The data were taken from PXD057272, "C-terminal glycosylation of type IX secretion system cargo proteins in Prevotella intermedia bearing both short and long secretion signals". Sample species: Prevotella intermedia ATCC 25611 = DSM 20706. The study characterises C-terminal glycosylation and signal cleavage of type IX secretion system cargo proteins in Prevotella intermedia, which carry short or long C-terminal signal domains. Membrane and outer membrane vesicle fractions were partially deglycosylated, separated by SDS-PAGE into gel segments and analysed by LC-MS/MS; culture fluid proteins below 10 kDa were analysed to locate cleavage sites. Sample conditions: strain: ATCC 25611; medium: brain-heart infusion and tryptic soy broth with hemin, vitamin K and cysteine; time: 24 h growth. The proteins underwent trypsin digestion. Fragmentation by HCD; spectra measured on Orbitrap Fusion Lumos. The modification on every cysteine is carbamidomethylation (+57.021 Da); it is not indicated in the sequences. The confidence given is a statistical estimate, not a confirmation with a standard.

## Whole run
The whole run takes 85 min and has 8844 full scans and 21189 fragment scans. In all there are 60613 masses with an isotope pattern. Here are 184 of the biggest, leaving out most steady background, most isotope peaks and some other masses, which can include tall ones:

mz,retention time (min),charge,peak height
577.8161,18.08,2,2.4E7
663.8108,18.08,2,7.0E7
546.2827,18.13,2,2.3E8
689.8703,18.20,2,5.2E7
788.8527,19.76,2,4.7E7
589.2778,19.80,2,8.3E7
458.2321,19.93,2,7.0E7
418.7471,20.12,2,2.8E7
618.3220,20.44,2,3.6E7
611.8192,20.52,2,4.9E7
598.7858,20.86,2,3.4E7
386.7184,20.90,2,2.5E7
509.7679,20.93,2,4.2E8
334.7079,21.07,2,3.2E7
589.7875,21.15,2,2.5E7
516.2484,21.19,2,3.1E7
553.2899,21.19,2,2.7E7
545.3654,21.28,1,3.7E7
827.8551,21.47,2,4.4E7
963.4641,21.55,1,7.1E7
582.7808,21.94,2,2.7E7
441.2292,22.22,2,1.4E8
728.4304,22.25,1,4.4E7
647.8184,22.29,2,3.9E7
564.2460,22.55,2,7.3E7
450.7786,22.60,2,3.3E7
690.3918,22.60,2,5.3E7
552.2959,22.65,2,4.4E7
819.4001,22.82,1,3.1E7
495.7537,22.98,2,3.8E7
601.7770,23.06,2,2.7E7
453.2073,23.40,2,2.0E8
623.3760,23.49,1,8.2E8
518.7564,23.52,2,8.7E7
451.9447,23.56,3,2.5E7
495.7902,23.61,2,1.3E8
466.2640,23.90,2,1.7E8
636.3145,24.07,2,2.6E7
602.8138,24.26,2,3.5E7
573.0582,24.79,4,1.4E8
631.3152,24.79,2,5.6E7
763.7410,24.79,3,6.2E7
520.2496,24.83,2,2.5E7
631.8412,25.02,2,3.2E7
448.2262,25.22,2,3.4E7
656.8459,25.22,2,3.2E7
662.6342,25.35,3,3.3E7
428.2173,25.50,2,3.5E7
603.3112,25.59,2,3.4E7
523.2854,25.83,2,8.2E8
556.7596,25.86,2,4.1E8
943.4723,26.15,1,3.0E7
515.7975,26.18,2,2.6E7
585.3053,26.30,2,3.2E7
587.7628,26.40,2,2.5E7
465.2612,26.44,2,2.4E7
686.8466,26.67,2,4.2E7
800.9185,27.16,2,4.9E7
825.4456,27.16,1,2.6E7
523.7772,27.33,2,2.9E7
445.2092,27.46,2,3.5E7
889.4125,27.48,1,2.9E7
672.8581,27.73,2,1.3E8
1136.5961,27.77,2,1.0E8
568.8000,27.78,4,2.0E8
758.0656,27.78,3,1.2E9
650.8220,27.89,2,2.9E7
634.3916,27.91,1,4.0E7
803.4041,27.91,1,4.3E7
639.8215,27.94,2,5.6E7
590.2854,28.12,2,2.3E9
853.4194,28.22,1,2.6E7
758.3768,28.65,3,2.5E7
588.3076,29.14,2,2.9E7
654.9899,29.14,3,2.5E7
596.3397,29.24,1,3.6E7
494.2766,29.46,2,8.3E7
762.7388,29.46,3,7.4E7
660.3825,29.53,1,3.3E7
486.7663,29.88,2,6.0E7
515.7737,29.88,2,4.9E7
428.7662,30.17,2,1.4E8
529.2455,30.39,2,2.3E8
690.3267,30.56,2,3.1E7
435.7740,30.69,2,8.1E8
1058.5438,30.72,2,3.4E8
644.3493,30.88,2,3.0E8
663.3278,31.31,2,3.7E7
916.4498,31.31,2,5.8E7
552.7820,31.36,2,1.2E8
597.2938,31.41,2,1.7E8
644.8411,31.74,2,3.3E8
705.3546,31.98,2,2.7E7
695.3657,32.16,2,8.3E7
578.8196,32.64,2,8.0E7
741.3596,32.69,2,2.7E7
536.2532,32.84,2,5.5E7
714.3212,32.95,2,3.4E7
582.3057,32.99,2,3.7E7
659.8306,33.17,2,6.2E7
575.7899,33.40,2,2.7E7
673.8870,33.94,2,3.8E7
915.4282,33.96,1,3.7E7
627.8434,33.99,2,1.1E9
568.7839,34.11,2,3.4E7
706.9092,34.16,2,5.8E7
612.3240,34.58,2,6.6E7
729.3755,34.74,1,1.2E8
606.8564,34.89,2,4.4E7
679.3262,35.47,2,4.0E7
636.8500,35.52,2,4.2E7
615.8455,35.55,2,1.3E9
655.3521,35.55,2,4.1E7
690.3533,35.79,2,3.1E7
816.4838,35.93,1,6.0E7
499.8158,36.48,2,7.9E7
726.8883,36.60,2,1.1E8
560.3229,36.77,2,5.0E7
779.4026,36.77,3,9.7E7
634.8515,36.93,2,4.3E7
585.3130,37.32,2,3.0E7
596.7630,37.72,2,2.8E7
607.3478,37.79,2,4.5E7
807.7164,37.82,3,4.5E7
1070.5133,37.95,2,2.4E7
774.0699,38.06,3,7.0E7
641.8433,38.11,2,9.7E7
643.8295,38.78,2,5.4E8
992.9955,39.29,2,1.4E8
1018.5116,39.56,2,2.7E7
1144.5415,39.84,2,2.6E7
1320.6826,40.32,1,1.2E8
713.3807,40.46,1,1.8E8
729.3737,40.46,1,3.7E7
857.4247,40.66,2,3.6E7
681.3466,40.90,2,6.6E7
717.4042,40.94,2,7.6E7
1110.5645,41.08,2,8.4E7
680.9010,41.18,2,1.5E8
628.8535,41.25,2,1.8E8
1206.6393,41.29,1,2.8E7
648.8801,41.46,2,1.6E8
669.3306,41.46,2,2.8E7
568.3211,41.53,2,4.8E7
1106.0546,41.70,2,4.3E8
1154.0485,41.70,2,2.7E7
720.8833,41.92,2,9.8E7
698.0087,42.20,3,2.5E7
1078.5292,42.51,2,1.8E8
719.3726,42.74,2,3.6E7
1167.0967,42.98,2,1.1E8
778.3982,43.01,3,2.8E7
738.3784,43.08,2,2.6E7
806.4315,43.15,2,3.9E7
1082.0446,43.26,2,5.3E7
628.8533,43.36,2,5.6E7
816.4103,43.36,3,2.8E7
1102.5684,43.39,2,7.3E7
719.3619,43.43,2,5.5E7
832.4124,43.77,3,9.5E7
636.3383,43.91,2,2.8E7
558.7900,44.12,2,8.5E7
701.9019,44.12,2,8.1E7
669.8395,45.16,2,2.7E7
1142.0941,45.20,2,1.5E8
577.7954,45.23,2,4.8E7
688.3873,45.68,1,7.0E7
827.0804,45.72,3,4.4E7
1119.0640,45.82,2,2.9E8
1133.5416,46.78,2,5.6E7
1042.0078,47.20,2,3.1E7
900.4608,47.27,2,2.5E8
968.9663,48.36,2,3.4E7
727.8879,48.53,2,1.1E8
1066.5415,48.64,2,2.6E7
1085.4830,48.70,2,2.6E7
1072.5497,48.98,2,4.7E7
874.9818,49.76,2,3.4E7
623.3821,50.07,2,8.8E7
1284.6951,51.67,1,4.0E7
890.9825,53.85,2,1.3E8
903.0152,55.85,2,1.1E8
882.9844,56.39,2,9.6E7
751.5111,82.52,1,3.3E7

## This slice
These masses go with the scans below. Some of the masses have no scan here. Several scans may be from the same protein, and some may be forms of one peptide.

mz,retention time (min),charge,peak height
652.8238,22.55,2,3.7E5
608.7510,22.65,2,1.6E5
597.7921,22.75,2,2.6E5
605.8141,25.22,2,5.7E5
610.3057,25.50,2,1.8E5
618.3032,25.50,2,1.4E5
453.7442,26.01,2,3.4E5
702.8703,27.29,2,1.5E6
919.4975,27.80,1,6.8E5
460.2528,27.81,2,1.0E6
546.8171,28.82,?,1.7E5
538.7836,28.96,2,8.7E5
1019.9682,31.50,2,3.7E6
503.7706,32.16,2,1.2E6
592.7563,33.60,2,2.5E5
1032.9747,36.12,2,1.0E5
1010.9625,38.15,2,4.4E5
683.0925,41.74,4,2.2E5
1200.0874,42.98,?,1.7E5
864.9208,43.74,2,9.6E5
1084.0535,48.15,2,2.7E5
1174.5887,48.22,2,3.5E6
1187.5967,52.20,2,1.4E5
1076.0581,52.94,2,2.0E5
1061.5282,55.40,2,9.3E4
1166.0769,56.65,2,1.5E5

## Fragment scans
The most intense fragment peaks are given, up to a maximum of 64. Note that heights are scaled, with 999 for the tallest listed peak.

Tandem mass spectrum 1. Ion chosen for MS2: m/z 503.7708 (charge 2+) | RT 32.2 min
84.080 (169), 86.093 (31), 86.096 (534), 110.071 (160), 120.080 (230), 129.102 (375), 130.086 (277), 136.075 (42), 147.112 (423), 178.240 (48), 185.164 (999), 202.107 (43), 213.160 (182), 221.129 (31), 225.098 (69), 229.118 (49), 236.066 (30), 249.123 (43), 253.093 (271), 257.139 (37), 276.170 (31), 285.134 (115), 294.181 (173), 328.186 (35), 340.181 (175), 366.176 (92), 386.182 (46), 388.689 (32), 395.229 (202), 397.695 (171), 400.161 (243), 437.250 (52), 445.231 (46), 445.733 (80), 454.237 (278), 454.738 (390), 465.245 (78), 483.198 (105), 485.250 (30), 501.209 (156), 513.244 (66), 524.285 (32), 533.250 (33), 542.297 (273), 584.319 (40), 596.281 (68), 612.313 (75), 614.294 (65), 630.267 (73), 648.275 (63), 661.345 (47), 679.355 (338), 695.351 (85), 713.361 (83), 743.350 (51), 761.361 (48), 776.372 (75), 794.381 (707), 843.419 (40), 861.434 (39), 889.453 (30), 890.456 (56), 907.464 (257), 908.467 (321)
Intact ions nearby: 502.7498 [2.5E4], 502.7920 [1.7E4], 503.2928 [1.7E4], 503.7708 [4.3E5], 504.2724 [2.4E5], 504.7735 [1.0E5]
Top hit: VLN[Deamidated]HFTFK - 99%
Ion assignments: 84.080 [imm K-NH3], 86.096 [imm L/I], 110.071 [imm H], 120.080 [imm F], 129.102 [y1-H2O], 130.086 [y1-NH3], 147.112 [y1], 185.164 [a2], 213.160 [b2], 221.129 [int FT-CO], 225.098 [int N[Deamidated]H-CO], 229.118 [int LN[Deamidated]], 249.123 [int FT], 253.093 [int N[Deamidated]H], 257.139 [int HF-CO], 276.170 [y2-H2O], 285.134 [int HF], 294.181 [y2], 328.186 [b3], 340.181 [y5^2+], 366.176 [int LN[Deamidated]H], 386.182 [int HFT], 388.689 [y6-H2O^2+], 395.229 [y3], 397.695 [y6^2+], 400.161 [int N[Deamidated]HF], 437.250 [a4], 445.231 [y7-H2O^2+], 454.237 [y7^2+], 465.245 [b4], 501.209 [int N[Deamidated]HFT], 513.244 [int LN[Deamidated]HF], 524.285 [y4-H2O], 533.250 [int HFTF], 542.297 [y4], 584.319 [a5], 612.313 [b5], 661.345 [y5-H2O], 679.355 [y5], 695.351 [b6-H2O], 713.361 [b6], 776.372 [y6-H2O], 794.381 [y6], 889.453 [y7-H2O], 907.464 [y7]

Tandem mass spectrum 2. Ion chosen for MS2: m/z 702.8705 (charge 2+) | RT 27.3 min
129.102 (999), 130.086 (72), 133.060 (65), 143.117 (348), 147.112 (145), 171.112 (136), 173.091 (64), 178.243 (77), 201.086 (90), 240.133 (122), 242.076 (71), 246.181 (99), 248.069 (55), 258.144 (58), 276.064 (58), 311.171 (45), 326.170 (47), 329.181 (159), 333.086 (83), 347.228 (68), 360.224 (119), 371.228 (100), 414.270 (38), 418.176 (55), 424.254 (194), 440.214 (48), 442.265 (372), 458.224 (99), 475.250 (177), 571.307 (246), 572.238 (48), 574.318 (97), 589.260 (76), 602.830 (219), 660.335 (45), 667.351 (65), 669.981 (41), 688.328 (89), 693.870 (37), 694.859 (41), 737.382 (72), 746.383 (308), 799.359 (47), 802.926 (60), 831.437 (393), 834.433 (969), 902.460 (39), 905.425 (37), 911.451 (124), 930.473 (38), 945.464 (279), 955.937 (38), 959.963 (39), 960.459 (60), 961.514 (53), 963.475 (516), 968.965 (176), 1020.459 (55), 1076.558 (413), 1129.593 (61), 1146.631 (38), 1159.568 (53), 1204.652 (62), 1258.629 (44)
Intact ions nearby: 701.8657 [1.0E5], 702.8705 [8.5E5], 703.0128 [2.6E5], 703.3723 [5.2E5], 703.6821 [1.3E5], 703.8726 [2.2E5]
Top hit: AEKIEPYVDNVK - 99%
Ion assignments: 129.102 [y1-H2O], 130.086 [y1-NH3], 147.112 [y1], 173.091 [a2], 201.086 [b2], 240.133 [int EK-H2O], 246.181 [y2], 258.144 [int EK], 311.171 [b3-H2O], 326.170 [b6-NH3^2+], 329.181 [b3], 360.224 [y3], 371.228 [int EKI], 414.270 [a4], 424.254 [b4-H2O], 442.265 [b4], 458.224 [y4-NH3], 475.250 [y4], 571.307 [b5], 574.318 [y5], 589.260 [int PYVDN], 602.830 [y10^2+], 667.351 [y11^2+], 688.328 [int PYVDNV], 693.870 [parent-H2O^2+], 737.382 [y6], 834.433 [y7], 945.464 [y8-H2O], 963.475 [y8], 1076.558 [y9], 1159.568 [b10], 1204.652 [y10], 1258.629 [b11]

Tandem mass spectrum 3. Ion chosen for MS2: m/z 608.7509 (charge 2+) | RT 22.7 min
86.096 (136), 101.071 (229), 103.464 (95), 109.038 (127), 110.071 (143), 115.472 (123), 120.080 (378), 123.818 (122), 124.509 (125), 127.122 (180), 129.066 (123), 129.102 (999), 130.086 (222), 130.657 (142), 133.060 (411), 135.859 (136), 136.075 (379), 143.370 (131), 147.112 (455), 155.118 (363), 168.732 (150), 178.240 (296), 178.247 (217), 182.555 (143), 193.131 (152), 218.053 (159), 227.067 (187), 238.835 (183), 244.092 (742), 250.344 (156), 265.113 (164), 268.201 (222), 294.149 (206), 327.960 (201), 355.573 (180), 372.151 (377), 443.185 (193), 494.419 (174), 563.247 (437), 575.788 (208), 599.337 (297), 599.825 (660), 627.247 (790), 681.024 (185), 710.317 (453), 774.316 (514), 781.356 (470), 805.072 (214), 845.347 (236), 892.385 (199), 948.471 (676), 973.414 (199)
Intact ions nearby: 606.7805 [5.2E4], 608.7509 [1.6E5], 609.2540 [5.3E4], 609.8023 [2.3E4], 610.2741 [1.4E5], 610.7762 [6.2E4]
Top hit: DQQAFDAM[Oxidation]M[Oxidation]K - 99%
Ion assignments: 101.071 [imm Q], 120.080 [imm F], 129.102 [y1-H2O], 130.086 [y1-NH3], 147.112 [y1], 227.067 [b2-NH3], 244.092 [b2], 294.149 [y2], 372.151 [b3], 443.185 [b4], 563.247 [y5-CH4SO], 627.247 [y5], 710.317 [y6-CH4SO], 774.316 [y6], 781.356 [y7-CH4SO], 845.347 [y7], 973.414 [y8]

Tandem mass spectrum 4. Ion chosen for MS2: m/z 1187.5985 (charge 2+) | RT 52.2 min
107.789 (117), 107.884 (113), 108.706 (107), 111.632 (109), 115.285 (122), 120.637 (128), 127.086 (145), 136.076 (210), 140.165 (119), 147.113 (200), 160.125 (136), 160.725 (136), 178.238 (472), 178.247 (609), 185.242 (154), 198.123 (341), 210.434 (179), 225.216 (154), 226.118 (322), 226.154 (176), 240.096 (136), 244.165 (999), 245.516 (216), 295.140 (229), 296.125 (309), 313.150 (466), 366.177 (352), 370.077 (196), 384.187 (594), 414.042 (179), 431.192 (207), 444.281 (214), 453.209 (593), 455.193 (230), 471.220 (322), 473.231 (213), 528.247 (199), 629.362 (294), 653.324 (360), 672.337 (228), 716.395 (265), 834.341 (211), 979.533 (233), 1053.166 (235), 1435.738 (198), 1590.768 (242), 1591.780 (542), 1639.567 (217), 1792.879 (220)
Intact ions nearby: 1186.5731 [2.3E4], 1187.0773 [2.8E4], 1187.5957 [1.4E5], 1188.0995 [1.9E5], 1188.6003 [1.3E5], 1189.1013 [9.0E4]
Top hit: [Delta:H(2)C(2)]-QASASLSLGTYYQYVSGQSIPK - 40%; alternatively another sequence or form - 60%
Ion assignments: 127.086 [a1], 136.076 [imm Y], 147.113 [y1], 198.123 [a2], 226.118 [b2], 226.154 [y2-H2O], 244.165 [y2], 295.140 [b3-H2O], 296.125 [b3-NH3], 313.150 [b3], 366.177 [b4-H2O], 384.187 [b4], 444.281 [y4], 453.209 [b5-H2O], 455.193 [int YYQ], 471.220 [b5], 629.362 [y6], 653.324 [b7-H2O], 716.395 [y7], 1590.768 [y14]

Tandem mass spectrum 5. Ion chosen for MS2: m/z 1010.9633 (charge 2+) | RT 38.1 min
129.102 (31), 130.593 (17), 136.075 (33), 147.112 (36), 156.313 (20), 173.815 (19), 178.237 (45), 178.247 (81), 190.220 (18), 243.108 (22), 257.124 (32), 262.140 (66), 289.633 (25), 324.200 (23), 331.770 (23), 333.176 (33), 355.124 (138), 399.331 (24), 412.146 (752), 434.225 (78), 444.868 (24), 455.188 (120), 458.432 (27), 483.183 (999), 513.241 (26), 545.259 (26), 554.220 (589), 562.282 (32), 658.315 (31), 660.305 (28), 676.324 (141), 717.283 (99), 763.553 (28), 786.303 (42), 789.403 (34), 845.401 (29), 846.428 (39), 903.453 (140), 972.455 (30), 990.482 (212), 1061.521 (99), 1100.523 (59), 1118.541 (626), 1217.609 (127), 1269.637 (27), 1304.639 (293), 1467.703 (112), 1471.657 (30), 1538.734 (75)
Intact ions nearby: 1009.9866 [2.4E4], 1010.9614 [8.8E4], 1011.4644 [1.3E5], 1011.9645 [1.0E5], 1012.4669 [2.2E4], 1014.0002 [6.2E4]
Top hit: [Glu->pyro-Glu]-EDQGAAYSVGASGGLNQTADK - 75%; alternatively another sequence or form - 25%
Ion assignments: 129.102 [y1-H2O], 136.075 [imm Y], 147.112 [y1], 243.108 [int NQ], 257.124 [int QGA], 262.140 [y2], 333.176 [y3], 355.124 [b3], 412.146 [b4], 434.225 [y4], 455.188 [a5], 483.183 [b5], 545.259 [y5-NH3], 554.220 [b6], 562.282 [y5], 658.315 [y6-H2O], 676.324 [y6], 717.283 [b7], 786.303 [b8-H2O], 789.403 [y7], 846.428 [y8], 903.453 [y9], 990.482 [y10], 1061.521 [y11], 1100.523 [y12-H2O], 1118.541 [y12], 1217.609 [y13], 1304.639 [y14], 1467.703 [y15], 1538.734 [y16]

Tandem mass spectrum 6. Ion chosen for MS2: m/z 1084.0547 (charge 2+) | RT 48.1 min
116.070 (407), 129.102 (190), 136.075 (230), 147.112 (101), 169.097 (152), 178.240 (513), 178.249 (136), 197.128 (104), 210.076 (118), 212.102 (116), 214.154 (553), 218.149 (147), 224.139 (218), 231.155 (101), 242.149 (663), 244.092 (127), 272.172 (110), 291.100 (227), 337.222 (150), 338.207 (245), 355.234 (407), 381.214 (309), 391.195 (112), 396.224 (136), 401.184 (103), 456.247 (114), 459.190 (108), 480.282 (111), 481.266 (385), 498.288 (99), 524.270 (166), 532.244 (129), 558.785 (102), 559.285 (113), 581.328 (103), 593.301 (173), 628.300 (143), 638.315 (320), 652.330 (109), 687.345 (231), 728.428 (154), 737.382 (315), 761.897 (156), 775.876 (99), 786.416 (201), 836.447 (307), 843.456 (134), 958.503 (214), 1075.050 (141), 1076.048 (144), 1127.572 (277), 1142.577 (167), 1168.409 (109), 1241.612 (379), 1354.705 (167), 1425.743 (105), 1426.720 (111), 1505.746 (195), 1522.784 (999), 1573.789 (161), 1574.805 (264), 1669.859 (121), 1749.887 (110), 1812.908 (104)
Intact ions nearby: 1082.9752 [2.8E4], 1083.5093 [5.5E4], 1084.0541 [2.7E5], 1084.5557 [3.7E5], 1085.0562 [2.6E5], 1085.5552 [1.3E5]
Top hit: QLIE[Methyl]M[Oxidation]PALNYQVVNE[Methyl]YAK - 90%
Ion assignments: 129.102 [y1-H2O], 136.075 [imm Y], 147.112 [y1], 169.097 [int PA], 214.154 [a2], 218.149 [y2], 224.139 [b2-H2O], 242.149 [b2], 291.100 [int E[Methyl]M[Oxidation]], 337.222 [b3-H2O], 338.207 [b3-NH3], 355.234 [b3], 381.214 [y3], 391.195 [int LNY], 396.224 [int PALN], 456.247 [int VVNE[Methyl]], 459.190 [int E[Methyl]M[Oxidation]PA], 480.282 [b4-H2O], 481.266 [b4-NH3], 498.288 [b4], 524.270 [y4], 559.285 [int PALNY], 581.328 [b5-CH4SO], 628.300 [b5-NH3], 638.315 [y5], 687.345 [int PALNYQ], 737.382 [y6], 761.897 [y13^2+], 836.447 [y7], 1075.050 [parent-H2O^2+], 1127.572 [y9], 1241.612 [y10], 1354.705 [y11], 1425.743 [y12], 1505.746 [y13-NH3], 1522.784 [y13]

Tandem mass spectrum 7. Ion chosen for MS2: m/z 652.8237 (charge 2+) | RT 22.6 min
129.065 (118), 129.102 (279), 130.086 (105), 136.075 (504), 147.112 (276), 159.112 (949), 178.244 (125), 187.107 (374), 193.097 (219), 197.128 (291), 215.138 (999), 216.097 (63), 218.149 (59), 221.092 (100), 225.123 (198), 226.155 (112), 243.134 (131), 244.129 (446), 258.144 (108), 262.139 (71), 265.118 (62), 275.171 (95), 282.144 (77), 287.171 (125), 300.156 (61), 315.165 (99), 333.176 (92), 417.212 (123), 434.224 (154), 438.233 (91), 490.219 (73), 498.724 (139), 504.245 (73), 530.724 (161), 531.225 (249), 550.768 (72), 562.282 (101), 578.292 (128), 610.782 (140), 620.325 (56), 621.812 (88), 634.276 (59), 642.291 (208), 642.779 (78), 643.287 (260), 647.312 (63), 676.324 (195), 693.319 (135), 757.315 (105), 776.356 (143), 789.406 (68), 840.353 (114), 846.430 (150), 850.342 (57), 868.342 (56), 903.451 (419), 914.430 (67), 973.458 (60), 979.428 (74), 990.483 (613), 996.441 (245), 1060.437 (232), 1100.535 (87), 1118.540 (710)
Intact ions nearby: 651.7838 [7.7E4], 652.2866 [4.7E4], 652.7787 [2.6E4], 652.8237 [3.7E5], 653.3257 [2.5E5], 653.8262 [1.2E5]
Top hit: SVGASGGLNQTADK - 99%
Ion assignments: 129.065 [int GA], 129.102 [y1-H2O], 130.086 [y1-NH3], 147.112 [y1], 159.112 [a2], 187.107 [b2], 216.097 [int GAS], 244.129 [b3], 262.139 [y2], 287.171 [a4], 315.165 [b4], 333.176 [y3], 434.224 [y4], 550.768 [y12-H2O^2+], 562.282 [y5], 676.324 [y6], 789.406 [y7], 846.430 [y8], 903.451 [y9], 973.458 [y10-NH3], 990.483 [y10], 1100.535 [y12-H2O], 1118.540 [y12]

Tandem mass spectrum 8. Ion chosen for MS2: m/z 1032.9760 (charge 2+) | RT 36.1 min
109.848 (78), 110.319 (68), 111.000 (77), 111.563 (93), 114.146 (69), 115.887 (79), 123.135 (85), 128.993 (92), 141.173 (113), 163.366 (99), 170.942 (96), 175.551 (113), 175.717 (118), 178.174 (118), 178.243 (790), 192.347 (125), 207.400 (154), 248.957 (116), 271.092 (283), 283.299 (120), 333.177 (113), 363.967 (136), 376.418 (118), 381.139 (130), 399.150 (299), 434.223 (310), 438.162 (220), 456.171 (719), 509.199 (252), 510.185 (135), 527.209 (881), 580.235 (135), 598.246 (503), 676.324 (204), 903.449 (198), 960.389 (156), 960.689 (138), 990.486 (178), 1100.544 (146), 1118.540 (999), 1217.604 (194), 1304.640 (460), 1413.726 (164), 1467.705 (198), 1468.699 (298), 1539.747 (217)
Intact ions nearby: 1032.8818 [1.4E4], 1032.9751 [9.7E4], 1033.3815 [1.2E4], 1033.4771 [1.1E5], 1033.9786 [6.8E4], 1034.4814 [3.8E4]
Against scan 7, the neutral mass is about 760.30 Da heavier. Shared peaks include that scan's y3, y4, y6, y9, y10 and y12.
Top hit: [Delta:H(2)C(2)]-EDQGAAYSVGASGGLNQTADK - 85%; alternatively another sequence or form - 15%
Ion assignments: 271.092 [b2], 333.177 [y3], 381.139 [b3-H2O], 399.150 [b3], 434.223 [y4], 438.162 [b4-H2O], 456.171 [b4], 509.199 [b5-H2O], 510.185 [b5-NH3], 527.209 [b5], 580.235 [b6-H2O], 598.246 [b6], 676.324 [y6], 903.449 [y9], 990.486 [y10], 1118.540 [y12], 1217.604 [y13], 1304.640 [y14], 1467.705 [y15], 1468.699 [y15 13C]

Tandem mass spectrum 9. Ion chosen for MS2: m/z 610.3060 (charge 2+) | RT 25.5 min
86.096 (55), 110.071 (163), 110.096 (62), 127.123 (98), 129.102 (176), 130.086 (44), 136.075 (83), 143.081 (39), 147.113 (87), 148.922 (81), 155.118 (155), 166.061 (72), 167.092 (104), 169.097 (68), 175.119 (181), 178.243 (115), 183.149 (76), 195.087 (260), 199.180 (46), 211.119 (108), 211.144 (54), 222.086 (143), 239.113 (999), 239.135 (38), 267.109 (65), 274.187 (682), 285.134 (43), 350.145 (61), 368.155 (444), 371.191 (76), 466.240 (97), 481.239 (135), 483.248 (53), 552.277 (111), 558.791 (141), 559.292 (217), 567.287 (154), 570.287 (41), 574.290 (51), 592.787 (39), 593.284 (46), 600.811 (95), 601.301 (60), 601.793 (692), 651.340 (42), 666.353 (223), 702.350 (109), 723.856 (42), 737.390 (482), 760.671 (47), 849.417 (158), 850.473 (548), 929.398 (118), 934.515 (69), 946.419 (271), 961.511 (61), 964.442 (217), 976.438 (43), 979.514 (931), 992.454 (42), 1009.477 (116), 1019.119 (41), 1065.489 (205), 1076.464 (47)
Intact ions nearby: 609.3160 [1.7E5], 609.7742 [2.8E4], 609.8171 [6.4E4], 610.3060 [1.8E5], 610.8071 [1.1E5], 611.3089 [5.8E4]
Top hit: [Delta:H(2)C(2)]-KTDFQANDVR - 90%
Ion assignments: 127.123 [a1], 155.118 [b1], 175.119 [y1], 239.135 [b2-NH3], 274.187 [y2], 371.191 [b3], 574.290 [y5], 601.301 [parent-H2O^2+], 601.793 [parent-NH3^2+], 702.350 [y6], 849.417 [y7], 929.398 [b8-NH3], 946.419 [b8], 964.442 [y8], 1065.489 [y9]

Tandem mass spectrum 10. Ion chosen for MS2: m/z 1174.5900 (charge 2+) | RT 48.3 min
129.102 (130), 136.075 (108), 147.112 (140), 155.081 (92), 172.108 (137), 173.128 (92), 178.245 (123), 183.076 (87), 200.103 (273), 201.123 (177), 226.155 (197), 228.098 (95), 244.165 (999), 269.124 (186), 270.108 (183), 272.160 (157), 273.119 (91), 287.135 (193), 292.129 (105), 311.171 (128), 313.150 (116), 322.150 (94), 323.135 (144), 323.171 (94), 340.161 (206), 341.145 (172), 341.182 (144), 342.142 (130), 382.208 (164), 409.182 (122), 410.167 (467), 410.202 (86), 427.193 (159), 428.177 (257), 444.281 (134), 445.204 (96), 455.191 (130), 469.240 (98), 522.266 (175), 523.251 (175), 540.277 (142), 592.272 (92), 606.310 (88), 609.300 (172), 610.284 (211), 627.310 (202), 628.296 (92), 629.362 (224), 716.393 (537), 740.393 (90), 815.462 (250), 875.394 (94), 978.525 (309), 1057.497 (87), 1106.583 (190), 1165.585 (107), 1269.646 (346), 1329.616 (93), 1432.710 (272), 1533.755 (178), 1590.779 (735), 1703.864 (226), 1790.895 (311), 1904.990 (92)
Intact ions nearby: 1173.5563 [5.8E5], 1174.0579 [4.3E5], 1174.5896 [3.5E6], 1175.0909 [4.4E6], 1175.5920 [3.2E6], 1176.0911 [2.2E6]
Top hit: QASASLSLGTYYQYVSGQSIPK - 99%
Ion assignments: 129.102 [y1-H2O], 136.075 [imm Y], 147.112 [y1], 172.108 [a2], 173.128 [int SL-CO], 183.076 [b2-NH3], 200.103 [b2], 201.123 [int SL], 226.155 [y2-H2O], 244.165 [y2], 269.124 [b3-H2O], 270.108 [b3-NH3], 272.160 [int ASL], 273.119 [int SGQ], 287.135 [b3], 292.129 [int YQ], 340.161 [b4-H2O], 341.145 [b4-NH3], 427.193 [b5-H2O], 428.177 [b5-NH3], 444.281 [y4], 445.204 [b5], 455.191 [int YYQ], 540.277 [b6-H2O], 627.310 [b7-H2O], 628.296 [b7-NH3], 629.362 [y6], 716.393 [y7], 740.393 [b8-H2O], 815.462 [y8], 978.525 [y9], 1106.583 [y10], 1165.585 [parent-H2O^2+], 1269.646 [y11], 1432.710 [y12], 1533.755 [y13], 1590.779 [y14], 1703.864 [y15], 1790.895 [y16]

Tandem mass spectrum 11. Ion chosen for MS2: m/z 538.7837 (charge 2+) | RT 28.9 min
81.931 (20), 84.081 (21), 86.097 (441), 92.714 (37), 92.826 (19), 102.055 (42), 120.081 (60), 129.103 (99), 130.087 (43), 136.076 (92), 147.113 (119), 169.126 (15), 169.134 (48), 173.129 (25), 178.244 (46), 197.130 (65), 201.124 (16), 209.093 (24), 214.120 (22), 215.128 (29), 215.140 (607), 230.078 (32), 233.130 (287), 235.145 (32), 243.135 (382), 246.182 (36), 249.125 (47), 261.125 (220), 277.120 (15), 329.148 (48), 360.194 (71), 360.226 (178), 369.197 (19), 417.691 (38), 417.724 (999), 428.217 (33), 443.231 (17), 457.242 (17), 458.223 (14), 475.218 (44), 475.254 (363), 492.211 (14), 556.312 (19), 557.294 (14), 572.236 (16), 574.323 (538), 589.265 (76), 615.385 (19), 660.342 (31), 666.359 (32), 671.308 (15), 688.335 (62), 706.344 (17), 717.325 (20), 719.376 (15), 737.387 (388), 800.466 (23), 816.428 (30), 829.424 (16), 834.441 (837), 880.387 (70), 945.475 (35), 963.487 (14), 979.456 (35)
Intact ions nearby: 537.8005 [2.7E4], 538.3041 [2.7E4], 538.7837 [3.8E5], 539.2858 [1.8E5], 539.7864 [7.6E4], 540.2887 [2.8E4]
Relative to scan 2, the neutral mass is about 328.17 Da lighter. Recurring here: that scan's y1, y2, y3, y4, y5, y6, y7 and y8. Shifted by that mass: scan 2's b5 to 243.135 (b2 here).
Top hit: IEPYVDNVK - 99%
Ion assignments: 84.081 [imm K-NH3], 86.097 [imm L/I], 102.055 [imm E], 129.103 [y1-H2O], 130.087 [y1-NH3], 136.076 [imm Y], 147.113 [y1], 214.120 [int NV], 215.140 [a2], 230.078 [int DN], 233.130 [int PY-CO], 243.135 [b2], 246.182 [y2], 261.125 [int PY], 329.148 [int VDN], 360.194 [y6-H2O^2+], 360.226 [y3], 369.197 [y6^2+], 417.724 [y7^2+], 428.217 [int VDNV], 457.242 [y4-H2O], 458.223 [y4-NH3], 475.218 [int PYVD], 475.254 [y4], 492.211 [int YVDN], 556.312 [y5-H2O], 557.294 [y5-NH3], 574.323 [y5], 589.265 [int PYVDN], 688.335 [int PYVDNV], 719.376 [y6-H2O], 737.387 [y6], 816.428 [y7-H2O], 834.441 [y7], 945.475 [y8-H2O], 963.487 [y8]

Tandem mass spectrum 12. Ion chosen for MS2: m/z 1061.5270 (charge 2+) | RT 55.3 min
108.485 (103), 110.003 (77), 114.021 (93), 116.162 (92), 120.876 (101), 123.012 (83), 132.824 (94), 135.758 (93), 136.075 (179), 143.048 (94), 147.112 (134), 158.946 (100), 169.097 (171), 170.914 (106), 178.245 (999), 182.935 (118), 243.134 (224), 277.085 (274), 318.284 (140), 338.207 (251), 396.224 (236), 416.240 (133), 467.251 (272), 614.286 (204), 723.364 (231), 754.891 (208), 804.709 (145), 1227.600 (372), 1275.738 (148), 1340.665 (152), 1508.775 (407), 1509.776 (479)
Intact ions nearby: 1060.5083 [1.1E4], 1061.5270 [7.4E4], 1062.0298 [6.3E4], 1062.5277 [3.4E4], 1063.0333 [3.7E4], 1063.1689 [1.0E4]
Top hit: [Gln->pyro-Glu]-QLIEM[Oxidation]PALNYQVVNEYAK - 90%
Ion assignments: 136.075 [imm Y], 147.112 [y1], 338.207 [b3], 396.224 [int PALN], 467.251 [b4], 614.286 [b5], 723.364 [y6], 754.891 [y13^2+], 1227.600 [y10], 1340.665 [y11], 1508.775 [y13], 1509.776 [y13 13C]

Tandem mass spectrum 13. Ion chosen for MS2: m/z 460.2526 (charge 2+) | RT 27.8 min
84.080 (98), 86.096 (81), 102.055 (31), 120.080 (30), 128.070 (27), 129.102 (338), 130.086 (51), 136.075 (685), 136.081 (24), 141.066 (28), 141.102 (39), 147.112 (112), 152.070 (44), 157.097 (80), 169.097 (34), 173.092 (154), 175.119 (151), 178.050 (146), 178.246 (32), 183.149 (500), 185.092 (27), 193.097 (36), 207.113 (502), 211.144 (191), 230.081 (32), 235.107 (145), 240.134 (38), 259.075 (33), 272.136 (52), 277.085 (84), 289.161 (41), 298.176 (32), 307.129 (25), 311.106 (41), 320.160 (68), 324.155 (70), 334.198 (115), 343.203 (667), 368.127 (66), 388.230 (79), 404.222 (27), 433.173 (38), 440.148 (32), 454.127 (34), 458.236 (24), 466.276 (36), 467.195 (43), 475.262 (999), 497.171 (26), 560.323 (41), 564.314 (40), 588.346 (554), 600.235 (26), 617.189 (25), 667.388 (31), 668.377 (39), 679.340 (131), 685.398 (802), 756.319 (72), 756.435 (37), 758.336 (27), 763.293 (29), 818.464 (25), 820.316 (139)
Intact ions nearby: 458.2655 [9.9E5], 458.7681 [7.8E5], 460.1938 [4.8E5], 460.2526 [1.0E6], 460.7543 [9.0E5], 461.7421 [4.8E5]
Top hit: YAPLSVNR - 99%
Ion assignments: 86.096 [imm L/I], 136.075 [imm Y], 141.102 [int AP-CO], 169.097 [int AP], 175.119 [y1], 183.149 [int PL-CO], 207.113 [a2], 211.144 [int PL], 235.107 [b2], 272.136 [y2-NH3], 289.161 [y2], 298.176 [int PLS], 334.198 [y6-H2O^2+], 343.203 [y6^2+], 388.230 [y3], 458.236 [y4-NH3], 475.262 [y4], 588.346 [y5], 667.388 [y6-H2O], 668.377 [y6-NH3], 685.398 [y6], 756.435 [y7]

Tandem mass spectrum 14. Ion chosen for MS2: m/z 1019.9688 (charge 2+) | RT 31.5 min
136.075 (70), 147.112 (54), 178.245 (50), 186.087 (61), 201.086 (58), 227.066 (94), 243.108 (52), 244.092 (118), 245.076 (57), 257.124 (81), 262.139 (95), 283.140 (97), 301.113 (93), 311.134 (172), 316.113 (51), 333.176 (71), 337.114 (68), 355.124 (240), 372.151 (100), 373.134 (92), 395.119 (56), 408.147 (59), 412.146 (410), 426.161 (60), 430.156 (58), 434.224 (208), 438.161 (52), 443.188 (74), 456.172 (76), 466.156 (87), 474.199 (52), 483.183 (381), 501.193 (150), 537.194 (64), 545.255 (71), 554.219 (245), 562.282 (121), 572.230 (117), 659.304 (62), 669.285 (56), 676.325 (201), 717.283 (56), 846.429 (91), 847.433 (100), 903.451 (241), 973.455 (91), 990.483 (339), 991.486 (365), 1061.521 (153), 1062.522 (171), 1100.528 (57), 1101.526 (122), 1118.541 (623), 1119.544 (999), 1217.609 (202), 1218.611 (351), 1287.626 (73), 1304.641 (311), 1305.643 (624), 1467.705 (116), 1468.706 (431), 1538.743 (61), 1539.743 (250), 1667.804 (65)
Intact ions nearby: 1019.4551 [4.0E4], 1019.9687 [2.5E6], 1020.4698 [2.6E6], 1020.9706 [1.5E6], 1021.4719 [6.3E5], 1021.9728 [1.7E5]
Against scan 8, this peptide measures about 26.01 Da lighter. Shared peaks include scan 8's y4, y6, y9, y10, y12, y13, y14 and y15. Moved by the same mass: scan 8's b2 to 245.076, b3 to 373.134, b4 to 430.156, b5 to 501.193, b6 to 572.230.
Top hit: EDQGAAYSVGASGGLNQTADK - 99%
Ion assignments: 136.075 [imm Y], 147.112 [y1], 186.087 [int QG], 227.066 [b2-H2O], 243.108 [int NQ], 244.092 [int DQ], 245.076 [b2], 257.124 [int QGA], 262.139 [y2], 301.113 [int DQG], 333.176 [y3], 355.124 [b3-H2O], 372.151 [int DQGA], 373.134 [b3], 412.146 [b4-H2O], 430.156 [b4], 434.224 [y4], 483.183 [b5-H2O], 501.193 [b5], 545.255 [y5-NH3], 554.219 [b6-H2O], 562.282 [y5], 572.230 [b6], 659.304 [y6-NH3], 676.325 [y6], 717.283 [b7-H2O], 846.429 [y8], 903.451 [y9], 973.455 [y10-NH3], 990.483 [y10], 991.486 [y10 13C], 1061.521 [y11], 1062.522 [y11 13C], 1100.528 [y12-H2O], 1118.541 [y12], 1217.609 [y13], 1287.626 [y14-NH3], 1304.641 [y14], 1467.705 [y15], 1538.743 [y16]

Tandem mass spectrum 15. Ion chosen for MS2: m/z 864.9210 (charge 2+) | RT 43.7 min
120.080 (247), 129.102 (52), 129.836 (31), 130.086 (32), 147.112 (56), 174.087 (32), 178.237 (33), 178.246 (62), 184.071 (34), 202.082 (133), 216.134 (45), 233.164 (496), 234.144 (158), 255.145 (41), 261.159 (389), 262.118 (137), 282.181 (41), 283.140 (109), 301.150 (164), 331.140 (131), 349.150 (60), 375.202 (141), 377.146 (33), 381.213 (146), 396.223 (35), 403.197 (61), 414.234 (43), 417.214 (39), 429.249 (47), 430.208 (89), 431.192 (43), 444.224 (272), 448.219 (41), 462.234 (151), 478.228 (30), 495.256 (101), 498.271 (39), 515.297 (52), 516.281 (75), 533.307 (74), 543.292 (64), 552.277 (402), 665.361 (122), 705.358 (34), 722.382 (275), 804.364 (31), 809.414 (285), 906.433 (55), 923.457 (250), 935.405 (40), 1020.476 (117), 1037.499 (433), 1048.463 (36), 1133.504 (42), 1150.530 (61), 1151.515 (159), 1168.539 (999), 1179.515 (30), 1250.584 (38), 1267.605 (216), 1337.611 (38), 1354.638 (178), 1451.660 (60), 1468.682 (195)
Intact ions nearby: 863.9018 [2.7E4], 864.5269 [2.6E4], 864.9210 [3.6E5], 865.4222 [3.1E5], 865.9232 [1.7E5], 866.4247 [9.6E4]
Top hit: LFNSVMNNSGLGNFSK - 99%
Ion assignments: 120.080 [imm F], 129.102 [y1-H2O], 130.086 [y1-NH3], 147.112 [y1], 174.087 [int NS-CO], 184.071 [int NS-H2O], 202.082 [int NS], 216.134 [y2-H2O], 233.164 [a2], 234.144 [y2], 261.159 [b2], 262.118 [int FN], 283.140 [int NSV-H2O], 301.150 [int NSV], 331.140 [int FNS-H2O], 349.150 [int FNS], 375.202 [b3], 381.213 [y3], 444.224 [b4-H2O], 448.219 [int FNSV], 462.234 [b4], 478.228 [y4-NH3], 495.256 [y4], 543.292 [b5-H2O], 552.277 [y5], 665.361 [y6], 705.358 [y7-NH3], 722.382 [y7], 809.414 [y8], 906.433 [y9-NH3], 923.457 [y9], 1020.476 [y10-NH3], 1037.499 [y10], 1150.530 [y11-H2O], 1151.515 [y11-NH3], 1168.539 [y11], 1250.584 [y12-NH3], 1267.605 [y12], 1337.611 [y13-NH3], 1354.638 [y13], 1451.660 [y14-NH3], 1468.682 [y14]

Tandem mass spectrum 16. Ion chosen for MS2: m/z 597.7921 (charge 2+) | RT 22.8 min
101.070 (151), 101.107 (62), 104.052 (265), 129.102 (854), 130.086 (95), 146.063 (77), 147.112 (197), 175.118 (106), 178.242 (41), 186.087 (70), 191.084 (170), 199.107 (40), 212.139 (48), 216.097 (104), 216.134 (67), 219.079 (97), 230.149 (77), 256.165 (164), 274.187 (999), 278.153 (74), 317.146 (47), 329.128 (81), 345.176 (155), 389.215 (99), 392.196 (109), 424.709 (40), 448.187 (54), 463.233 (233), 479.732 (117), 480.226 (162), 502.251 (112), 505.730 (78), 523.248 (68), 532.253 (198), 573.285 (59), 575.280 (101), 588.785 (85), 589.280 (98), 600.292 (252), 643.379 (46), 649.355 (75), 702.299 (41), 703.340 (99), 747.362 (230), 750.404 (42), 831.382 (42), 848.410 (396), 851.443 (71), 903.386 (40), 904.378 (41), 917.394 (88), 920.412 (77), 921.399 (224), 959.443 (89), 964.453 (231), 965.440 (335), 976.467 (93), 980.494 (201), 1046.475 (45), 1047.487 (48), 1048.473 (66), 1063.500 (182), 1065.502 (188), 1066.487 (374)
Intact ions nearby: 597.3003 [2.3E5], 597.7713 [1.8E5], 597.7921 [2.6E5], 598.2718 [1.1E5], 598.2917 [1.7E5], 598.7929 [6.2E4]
Relative to scan 9, this peptide measures about 25.03 Da lighter. Recurring here: that scan's y1 and y2. Moved by the same mass: that scan's b8 to 921.399.
Top hit: KTDFQAN[Deamidated]DVR - 95%
Ion assignments: 101.070 [imm Q], 101.107 [a1], 175.118 [y1], 212.139 [b2-H2O], 230.149 [b2], 274.187 [y2], 345.176 [b3], 389.215 [y3], 575.280 [y5], 588.785 [parent-H2O^2+], 589.280 [parent-NH3^2+], 703.340 [y6], 903.386 [b8-H2O], 904.378 [b8-NH3], 921.399 [b8], 965.440 [y8], 1048.473 [y9-H2O], 1066.487 [y9]

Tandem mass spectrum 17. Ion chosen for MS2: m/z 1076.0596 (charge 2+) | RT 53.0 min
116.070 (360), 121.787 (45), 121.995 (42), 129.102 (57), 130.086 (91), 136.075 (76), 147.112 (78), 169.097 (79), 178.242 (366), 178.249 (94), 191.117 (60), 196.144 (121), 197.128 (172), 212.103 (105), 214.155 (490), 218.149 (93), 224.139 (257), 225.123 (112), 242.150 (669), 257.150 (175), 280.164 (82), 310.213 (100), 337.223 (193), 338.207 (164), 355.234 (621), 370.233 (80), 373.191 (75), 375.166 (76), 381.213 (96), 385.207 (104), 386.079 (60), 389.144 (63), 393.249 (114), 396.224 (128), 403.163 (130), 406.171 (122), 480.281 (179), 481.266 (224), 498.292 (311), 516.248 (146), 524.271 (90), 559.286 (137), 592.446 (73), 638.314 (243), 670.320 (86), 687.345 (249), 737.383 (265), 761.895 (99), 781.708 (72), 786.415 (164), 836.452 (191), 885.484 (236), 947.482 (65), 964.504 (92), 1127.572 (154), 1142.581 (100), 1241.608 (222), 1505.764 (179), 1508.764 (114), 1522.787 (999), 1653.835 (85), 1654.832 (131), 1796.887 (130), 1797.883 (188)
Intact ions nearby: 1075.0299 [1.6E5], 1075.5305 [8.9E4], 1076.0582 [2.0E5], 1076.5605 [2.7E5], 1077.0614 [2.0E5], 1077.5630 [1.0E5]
Against scan 6, this peptide measures about 15.99 Da lighter. Recurring here: scan 6's y4, y5, y6, y7, y9, y10, y13 and y13^2+.
Top hit: QLIE[Methyl]MPALNYQVVNE[Methyl]YAK - 90%
Ion assignments: 129.102 [y1-H2O], 130.086 [y1-NH3], 136.075 [imm Y], 147.112 [y1], 169.097 [int PA], 214.155 [a2], 218.149 [y2], 224.139 [b2-H2O], 225.123 [b2-NH3], 242.150 [b2], 257.150 [int IE[Methyl]], 337.223 [b3-H2O], 338.207 [b3-NH3], 355.234 [b3], 370.233 [int LIE[Methyl]], 381.213 [y3], 396.224 [int PALN], 406.171 [int NYQ], 480.281 [b4-H2O], 481.266 [b4-NH3], 498.292 [b4], 524.271 [y4], 559.286 [int PALNY], 638.314 [y5], 687.345 [int PALNYQ], 737.383 [y6], 761.895 [y13^2+], 836.452 [y7], 947.482 [y8-NH3], 964.504 [y8], 1127.572 [y9], 1241.608 [y10], 1505.764 [y13-NH3], 1522.787 [y13], 1653.835 [y14], 1654.832 [y14 13C], 1796.887 [y15], 1797.883 [y15 13C]

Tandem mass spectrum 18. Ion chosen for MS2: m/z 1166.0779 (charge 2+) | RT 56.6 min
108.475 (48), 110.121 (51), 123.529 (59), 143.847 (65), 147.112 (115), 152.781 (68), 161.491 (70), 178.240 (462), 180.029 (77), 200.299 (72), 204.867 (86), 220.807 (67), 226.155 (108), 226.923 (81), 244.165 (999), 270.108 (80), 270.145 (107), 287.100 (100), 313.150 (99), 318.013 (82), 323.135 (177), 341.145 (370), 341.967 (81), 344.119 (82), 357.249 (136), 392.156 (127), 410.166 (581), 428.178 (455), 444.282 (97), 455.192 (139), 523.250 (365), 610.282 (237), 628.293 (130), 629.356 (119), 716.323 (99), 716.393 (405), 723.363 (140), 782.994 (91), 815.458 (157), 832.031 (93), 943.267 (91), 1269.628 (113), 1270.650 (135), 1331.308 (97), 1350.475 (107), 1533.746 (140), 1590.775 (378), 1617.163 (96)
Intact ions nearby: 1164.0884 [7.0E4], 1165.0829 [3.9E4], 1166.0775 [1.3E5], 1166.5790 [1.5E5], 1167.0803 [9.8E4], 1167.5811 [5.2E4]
Compared with scan 10, this peptide measures about 17.02 Da lighter. The peaks in common include scan 10's y1, y2, y4, y6, y7, y8, y13 and y14. Shifted by that mass: scan 10's b3 to 270.108, b5 to 428.178.
Top hit: [Gln->pyro-Glu]-QASASLSLGTYYQYVSGQSIPK - 99%
Ion assignments: 147.112 [y1], 226.155 [y2-H2O], 244.165 [y2], 270.108 [b3], 313.150 [a4], 323.135 [b4-H2O], 341.145 [b4], 357.249 [y3], 410.166 [b5-H2O], 428.178 [b5], 444.282 [y4], 455.192 [int YYQ], 523.250 [b6-H2O], 610.282 [b7-H2O], 628.293 [b7], 629.356 [y6], 716.393 [y7], 723.363 [b8-H2O], 815.458 [y8], 1533.746 [y13], 1590.775 [y14]

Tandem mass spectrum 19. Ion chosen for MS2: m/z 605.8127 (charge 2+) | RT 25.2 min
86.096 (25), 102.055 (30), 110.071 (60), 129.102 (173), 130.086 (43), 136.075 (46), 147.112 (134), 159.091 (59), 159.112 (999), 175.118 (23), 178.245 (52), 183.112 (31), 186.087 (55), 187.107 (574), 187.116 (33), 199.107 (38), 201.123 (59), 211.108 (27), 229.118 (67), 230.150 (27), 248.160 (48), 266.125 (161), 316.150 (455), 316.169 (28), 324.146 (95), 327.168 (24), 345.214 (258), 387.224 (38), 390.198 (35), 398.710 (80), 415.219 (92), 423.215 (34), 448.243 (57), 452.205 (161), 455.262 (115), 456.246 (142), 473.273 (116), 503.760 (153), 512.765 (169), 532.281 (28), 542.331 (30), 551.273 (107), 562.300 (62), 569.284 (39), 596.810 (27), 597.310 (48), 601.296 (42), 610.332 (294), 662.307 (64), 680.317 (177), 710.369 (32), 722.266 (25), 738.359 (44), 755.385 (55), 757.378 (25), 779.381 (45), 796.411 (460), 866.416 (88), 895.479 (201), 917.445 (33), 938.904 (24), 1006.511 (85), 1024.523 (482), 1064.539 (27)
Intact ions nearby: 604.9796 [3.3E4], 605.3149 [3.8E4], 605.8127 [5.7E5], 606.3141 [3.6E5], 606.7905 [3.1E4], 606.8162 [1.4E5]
Top hit: SVEVWHQPTK - 99%
Ion assignments: 102.055 [imm E], 110.071 [imm H], 129.102 [y1-H2O], 130.086 [y1-NH3], 147.112 [y1], 159.091 [imm W], 159.112 [a2], 187.107 [b2], 199.107 [int PT], 201.123 [int VE-CO], 211.108 [int VE-H2O], 229.118 [int VE], 230.150 [y2-H2O], 248.160 [y2], 266.125 [int HQ], 316.150 [b3], 324.146 [int WH], 327.168 [int QPT], 345.214 [y3], 387.224 [a4], 390.198 [y6-NH3^2+], 398.710 [y6^2+], 415.219 [b4], 423.215 [int VWH], 448.243 [y7^2+], 452.205 [int WHQ], 455.262 [y4-H2O], 456.246 [y4-NH3], 473.273 [y4], 503.760 [y8-H2O^2+], 512.765 [y8^2+], 551.273 [int VWHQ], 562.300 [y9^2+], 596.810 [parent-H2O^2+], 601.296 [b5], 610.332 [y5], 738.359 [b6], 779.381 [y6-NH3], 796.411 [y6], 866.416 [b7], 895.479 [y7], 1006.511 [y8-H2O], 1024.523 [y8]

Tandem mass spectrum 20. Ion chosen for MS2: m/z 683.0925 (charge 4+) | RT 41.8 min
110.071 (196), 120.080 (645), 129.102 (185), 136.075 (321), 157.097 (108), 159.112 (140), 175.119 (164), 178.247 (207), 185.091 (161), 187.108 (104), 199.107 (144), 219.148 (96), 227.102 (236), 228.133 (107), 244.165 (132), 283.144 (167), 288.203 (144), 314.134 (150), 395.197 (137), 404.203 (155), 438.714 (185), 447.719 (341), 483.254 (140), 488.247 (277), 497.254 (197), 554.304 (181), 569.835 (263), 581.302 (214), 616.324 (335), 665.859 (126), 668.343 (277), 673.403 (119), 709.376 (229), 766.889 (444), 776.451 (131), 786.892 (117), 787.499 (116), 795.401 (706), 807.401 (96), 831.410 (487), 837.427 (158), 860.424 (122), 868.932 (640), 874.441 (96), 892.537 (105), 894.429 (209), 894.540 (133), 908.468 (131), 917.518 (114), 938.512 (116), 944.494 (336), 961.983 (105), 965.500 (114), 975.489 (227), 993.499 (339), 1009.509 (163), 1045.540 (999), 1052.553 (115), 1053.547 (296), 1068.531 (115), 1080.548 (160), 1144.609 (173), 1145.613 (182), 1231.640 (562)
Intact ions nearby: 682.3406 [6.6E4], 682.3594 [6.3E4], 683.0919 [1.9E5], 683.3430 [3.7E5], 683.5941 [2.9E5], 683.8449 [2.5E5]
Top hit: HKDLSPESVFGDSVSVTLYNHELR - 99%
Ion assignments: 110.071 [imm H], 120.080 [imm F], 136.075 [imm Y], 157.097 [int SP-CO], 159.112 [int SV-CO], 175.119 [y1], 185.091 [int SP], 187.108 [int SV], 199.107 [int PE-CO], 227.102 [int PE], 288.203 [y2], 314.134 [int SPE], 395.197 [b7-H2O^2+], 404.203 [b7^2+], 438.714 [b8-H2O^2+], 447.719 [b8^2+], 488.247 [b9-H2O^2+], 497.254 [b9^2+], 554.304 [y4], 581.302 [b5], 616.324 [y10^2+], 665.859 [y11^2+], 668.343 [y5], 709.376 [y12^2+], 766.889 [y13^2+], 786.892 [y14-NH3^2+], 795.401 [y14^2+], 807.401 [b7], 831.410 [y6], 860.424 [y15-NH3^2+], 868.932 [y15^2+], 894.429 [b8], 944.494 [y7], 961.983 [y17^2+], 965.500 [a9], 975.489 [b9-H2O], 993.499 [b9], 1045.540 [y8], 1144.609 [y9], 1145.613 [y9 13C], 1231.640 [y10]

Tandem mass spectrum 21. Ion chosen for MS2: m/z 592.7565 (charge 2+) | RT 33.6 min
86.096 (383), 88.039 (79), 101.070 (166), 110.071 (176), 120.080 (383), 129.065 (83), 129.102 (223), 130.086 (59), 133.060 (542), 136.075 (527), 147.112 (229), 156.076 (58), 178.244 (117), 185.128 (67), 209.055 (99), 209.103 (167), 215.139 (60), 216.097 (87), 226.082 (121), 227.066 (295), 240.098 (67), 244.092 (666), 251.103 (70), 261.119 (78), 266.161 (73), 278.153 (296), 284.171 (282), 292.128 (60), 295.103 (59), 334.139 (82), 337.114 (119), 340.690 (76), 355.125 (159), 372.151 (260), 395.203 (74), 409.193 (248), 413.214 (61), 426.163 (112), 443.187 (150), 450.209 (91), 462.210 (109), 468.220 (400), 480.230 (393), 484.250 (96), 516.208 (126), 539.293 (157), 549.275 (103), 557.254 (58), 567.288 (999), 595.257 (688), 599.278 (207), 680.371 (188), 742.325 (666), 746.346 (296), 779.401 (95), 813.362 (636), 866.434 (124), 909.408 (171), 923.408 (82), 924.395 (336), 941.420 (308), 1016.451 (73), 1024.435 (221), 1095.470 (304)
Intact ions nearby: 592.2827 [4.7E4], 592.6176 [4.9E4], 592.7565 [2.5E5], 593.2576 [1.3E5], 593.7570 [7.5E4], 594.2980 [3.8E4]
Compared with scan 3, the neutral mass is about 31.99 Da lighter. Shared peaks include that scan's b2, b3, b4 and y1. Moved by the same mass: scan 3's y5 to 595.257, y6 to 742.325, y7 to 813.362, y8 to 941.420.
Top hit: DQQAFDAMMK - 99%
Ion assignments: 88.039 [a1], 101.070 [imm Q], 120.080 [imm F], 129.102 [y1-H2O], 130.086 [y1-NH3], 147.112 [y1], 216.097 [a2], 226.082 [b2-H2O], 227.066 [b2-NH3], 244.092 [b2], 278.153 [y2], 334.139 [int AFD], 355.125 [b3-NH3], 372.151 [b3], 409.193 [y3], 426.163 [b4-NH3], 443.187 [b4], 462.210 [y8-H2O^2+], 480.230 [y4], 595.257 [y5], 742.325 [y6], 813.362 [y7], 923.408 [y8-H2O], 924.395 [y8-NH3], 941.420 [y8]
Probable second peptide in the scan: HASTAVIADYFDAEHK/3 at m/z 592.28, with 209.103 [b2], 284.171 [y2], 413.214 [y3], 468.220 [b5], 484.250 [y4], 567.288 [b6], 599.278 [y5], 680.371 [b7], 746.346 [y6], 866.434 [b9], 909.408 [y7], 1024.435 [y8], 1095.470 [y9]

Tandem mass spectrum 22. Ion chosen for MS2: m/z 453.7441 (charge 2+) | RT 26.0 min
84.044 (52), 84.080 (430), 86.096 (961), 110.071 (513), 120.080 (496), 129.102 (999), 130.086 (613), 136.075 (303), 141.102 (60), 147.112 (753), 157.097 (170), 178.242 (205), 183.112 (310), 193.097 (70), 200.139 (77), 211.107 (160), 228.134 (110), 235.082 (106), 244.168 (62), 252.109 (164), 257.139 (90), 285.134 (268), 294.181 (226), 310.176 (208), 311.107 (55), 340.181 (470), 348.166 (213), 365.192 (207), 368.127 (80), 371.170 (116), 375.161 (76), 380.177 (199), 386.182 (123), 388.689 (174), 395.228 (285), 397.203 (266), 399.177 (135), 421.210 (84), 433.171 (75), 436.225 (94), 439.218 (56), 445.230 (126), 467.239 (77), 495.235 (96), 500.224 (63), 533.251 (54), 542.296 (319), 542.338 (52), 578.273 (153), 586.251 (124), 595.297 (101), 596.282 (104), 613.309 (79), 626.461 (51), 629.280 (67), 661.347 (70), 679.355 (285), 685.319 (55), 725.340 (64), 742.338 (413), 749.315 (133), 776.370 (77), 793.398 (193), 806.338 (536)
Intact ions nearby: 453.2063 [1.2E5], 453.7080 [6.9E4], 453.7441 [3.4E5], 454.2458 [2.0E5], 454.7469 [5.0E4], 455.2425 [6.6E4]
Compared with scan 1, the neutral mass is about 100.05 Da lighter. Shared peaks include scan 1's y1, y2, y3, y4, y5 and y5^2+. Shifted by that mass: that scan's b3 to 228.134 (b2 here), b4 to 365.192 (b3 here), b6 to 613.309 (b5 here).
Top hit: LNHFTFK - 99%
Ion assignments: 84.080 [imm K-NH3], 86.096 [imm L/I], 110.071 [imm H], 120.080 [imm F], 129.102 [y1-H2O], 130.086 [y1-NH3], 147.112 [y1], 200.139 [a2], 211.107 [b2-NH3], 228.134 [b2], 252.109 [int NH], 257.139 [int HF-CO], 285.134 [int HF], 294.181 [y2], 340.181 [y5^2+], 348.166 [b3-NH3], 365.192 [b3], 386.182 [int HFT], 388.689 [y6-NH3^2+], 395.228 [y3], 397.203 [y6^2+], 399.177 [int NHF], 445.230 [parent-NH3^2+], 495.235 [b4-NH3], 500.224 [int NHFT], 533.251 [int HFTF], 542.296 [y4], 595.297 [b5-H2O], 596.282 [b5-NH3], 613.309 [b5], 661.347 [y5-H2O], 679.355 [y5], 776.370 [y6-NH3], 793.398 [y6]

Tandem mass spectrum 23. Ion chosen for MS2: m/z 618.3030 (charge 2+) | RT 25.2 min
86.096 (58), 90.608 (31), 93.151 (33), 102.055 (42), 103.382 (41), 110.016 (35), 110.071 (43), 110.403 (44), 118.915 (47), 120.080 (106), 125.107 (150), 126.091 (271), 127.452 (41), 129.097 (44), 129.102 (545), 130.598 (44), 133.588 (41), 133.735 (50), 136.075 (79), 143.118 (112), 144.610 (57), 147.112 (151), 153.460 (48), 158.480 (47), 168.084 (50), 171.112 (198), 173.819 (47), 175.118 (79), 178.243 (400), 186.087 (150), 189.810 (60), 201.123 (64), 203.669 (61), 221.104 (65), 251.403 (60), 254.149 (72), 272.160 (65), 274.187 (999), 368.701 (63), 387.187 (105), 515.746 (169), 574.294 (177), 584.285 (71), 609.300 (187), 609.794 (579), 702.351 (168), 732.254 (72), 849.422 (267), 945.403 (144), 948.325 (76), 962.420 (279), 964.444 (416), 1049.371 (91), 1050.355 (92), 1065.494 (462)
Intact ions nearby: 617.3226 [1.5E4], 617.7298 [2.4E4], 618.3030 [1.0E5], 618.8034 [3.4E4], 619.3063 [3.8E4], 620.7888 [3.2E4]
Against scan 9, this peptide measures about 15.99 Da heavier. Recurring here: scan 9's y1, y2, y5, y6, y7, y8 and y9. Moved by the same mass: scan 9's b1 to 171.112, b3 to 387.187, b8 to 962.420.
Top hit: [Acetyl]-KTDFQANDVR - 90%
Ion assignments: 120.080 [imm F], 143.118 [a1], 171.112 [b1], 175.118 [y1], 186.087 [int AN], 254.149 [b2-H2O], 272.160 [b2], 274.187 [y2], 387.187 [b3], 574.294 [y5], 609.300 [parent-H2O^2+], 609.794 [parent-NH3^2+], 702.351 [y6], 849.422 [y7], 962.420 [b8], 964.444 [y8], 1065.494 [y9]

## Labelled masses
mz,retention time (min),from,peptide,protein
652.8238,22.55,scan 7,SVGASGGLNQTADK,Peptidase M16 (A0AAJ3RJ54)
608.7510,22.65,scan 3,DQQAFDAM[Oxidation]M[Oxidation]K,Peptidase M16 (A0AAJ3RJ54)
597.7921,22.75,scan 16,KTDFQAN[Deamidated]DVR,Peptidase M16 (A0AAJ3RJ54)
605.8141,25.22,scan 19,SVEVWHQPTK,Peptidase M16 (A0AAJ3RJ54)
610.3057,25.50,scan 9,[Delta:H(2)C(2)]-KTDFQANDVR,Peptidase M16 (A0AAJ3RJ54)
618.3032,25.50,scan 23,[Acetyl]-KTDFQANDVR,Peptidase M16 (A0AAJ3RJ54)
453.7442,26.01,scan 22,LNHFTFK,Peptidase M16 (A0AAJ3RJ54)
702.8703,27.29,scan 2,AEKIEPYVDNVK,Peptidase M16 (A0AAJ3RJ54)
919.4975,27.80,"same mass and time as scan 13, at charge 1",YAPLSVNR,Peptidase M16 (A0AAJ3RJ54)
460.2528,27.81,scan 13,YAPLSVNR,Peptidase M16 (A0AAJ3RJ54)
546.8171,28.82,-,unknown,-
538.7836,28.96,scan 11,IEPYVDNVK,Peptidase M16 (A0AAJ3RJ54)
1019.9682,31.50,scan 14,EDQGAAYSVGASGGLNQTADK,Peptidase M16 (A0AAJ3RJ54)
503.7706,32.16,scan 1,VLN[Deamidated]HFTFK,Peptidase M16 (A0AAJ3RJ54)
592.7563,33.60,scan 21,DQQAFDAMMK,Peptidase M16 (A0AAJ3RJ54)
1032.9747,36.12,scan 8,[Delta:H(2)C(2)]-EDQGAAYSVGASGGLNQTADK,Peptidase M16 (A0AAJ3RJ54)
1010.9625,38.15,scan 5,[Glu->pyro-Glu]-EDQGAAYSVGASGGLNQTADK (uncertain),"Peptidase M16 (A0AAJ3RJ54), if the peptide is right"
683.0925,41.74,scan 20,HKDLSPESVFGDSVSVTLYNHELR,Peptidase M16 (A0AAJ3RJ54)
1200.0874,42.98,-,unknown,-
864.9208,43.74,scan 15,LFNSVMNNSGLGNFSK,Peptidase M16 (A0AAJ3RJ54)
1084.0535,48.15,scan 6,QLIE[Methyl]M[Oxidation]PALNYQVVNE[Methyl]YAK,Peptidase M16 (A0AAJ3RJ54)
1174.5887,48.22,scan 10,QASASLSLGTYYQYVSGQSIPK,Peptidase M16 (A0AAJ3RJ54)
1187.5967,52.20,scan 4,[Delta:H(2)C(2)]-QASASLSLGTYYQYVSGQSIPK (only a guess),"Peptidase M16 (A0AAJ3RJ54), if the peptide is right"
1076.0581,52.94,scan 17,QLIE[Methyl]MPALNYQVVNE[Methyl]YAK,Peptidase M16 (A0AAJ3RJ54)
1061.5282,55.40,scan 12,[Gln->pyro-Glu]-QLIEM[Oxidation]PALNYQVVNEYAK,Peptidase M16 (A0AAJ3RJ54)
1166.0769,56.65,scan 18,[Gln->pyro-Glu]-QASASLSLGTYYQYVSGQSIPK,Peptidase M16 (A0AAJ3RJ54)

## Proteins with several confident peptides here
- Scans 1, 2, 3, 6, 7, 8, 9, 10, 11, 12, 13, 14, 15, 16, 17, 18, 19, 20, 21, 22 and 23: 14 peptides of Peptidase M16 (CTI16_00765, A0AAJ3RJ54). These scans cover residues 436-453, 492-503, 545-554, 576-591, 602-623, 642-651, 659-690, 756-763, 771-780 and 806-826 of its 938 residues. Scans 4 and 5 may belong here too.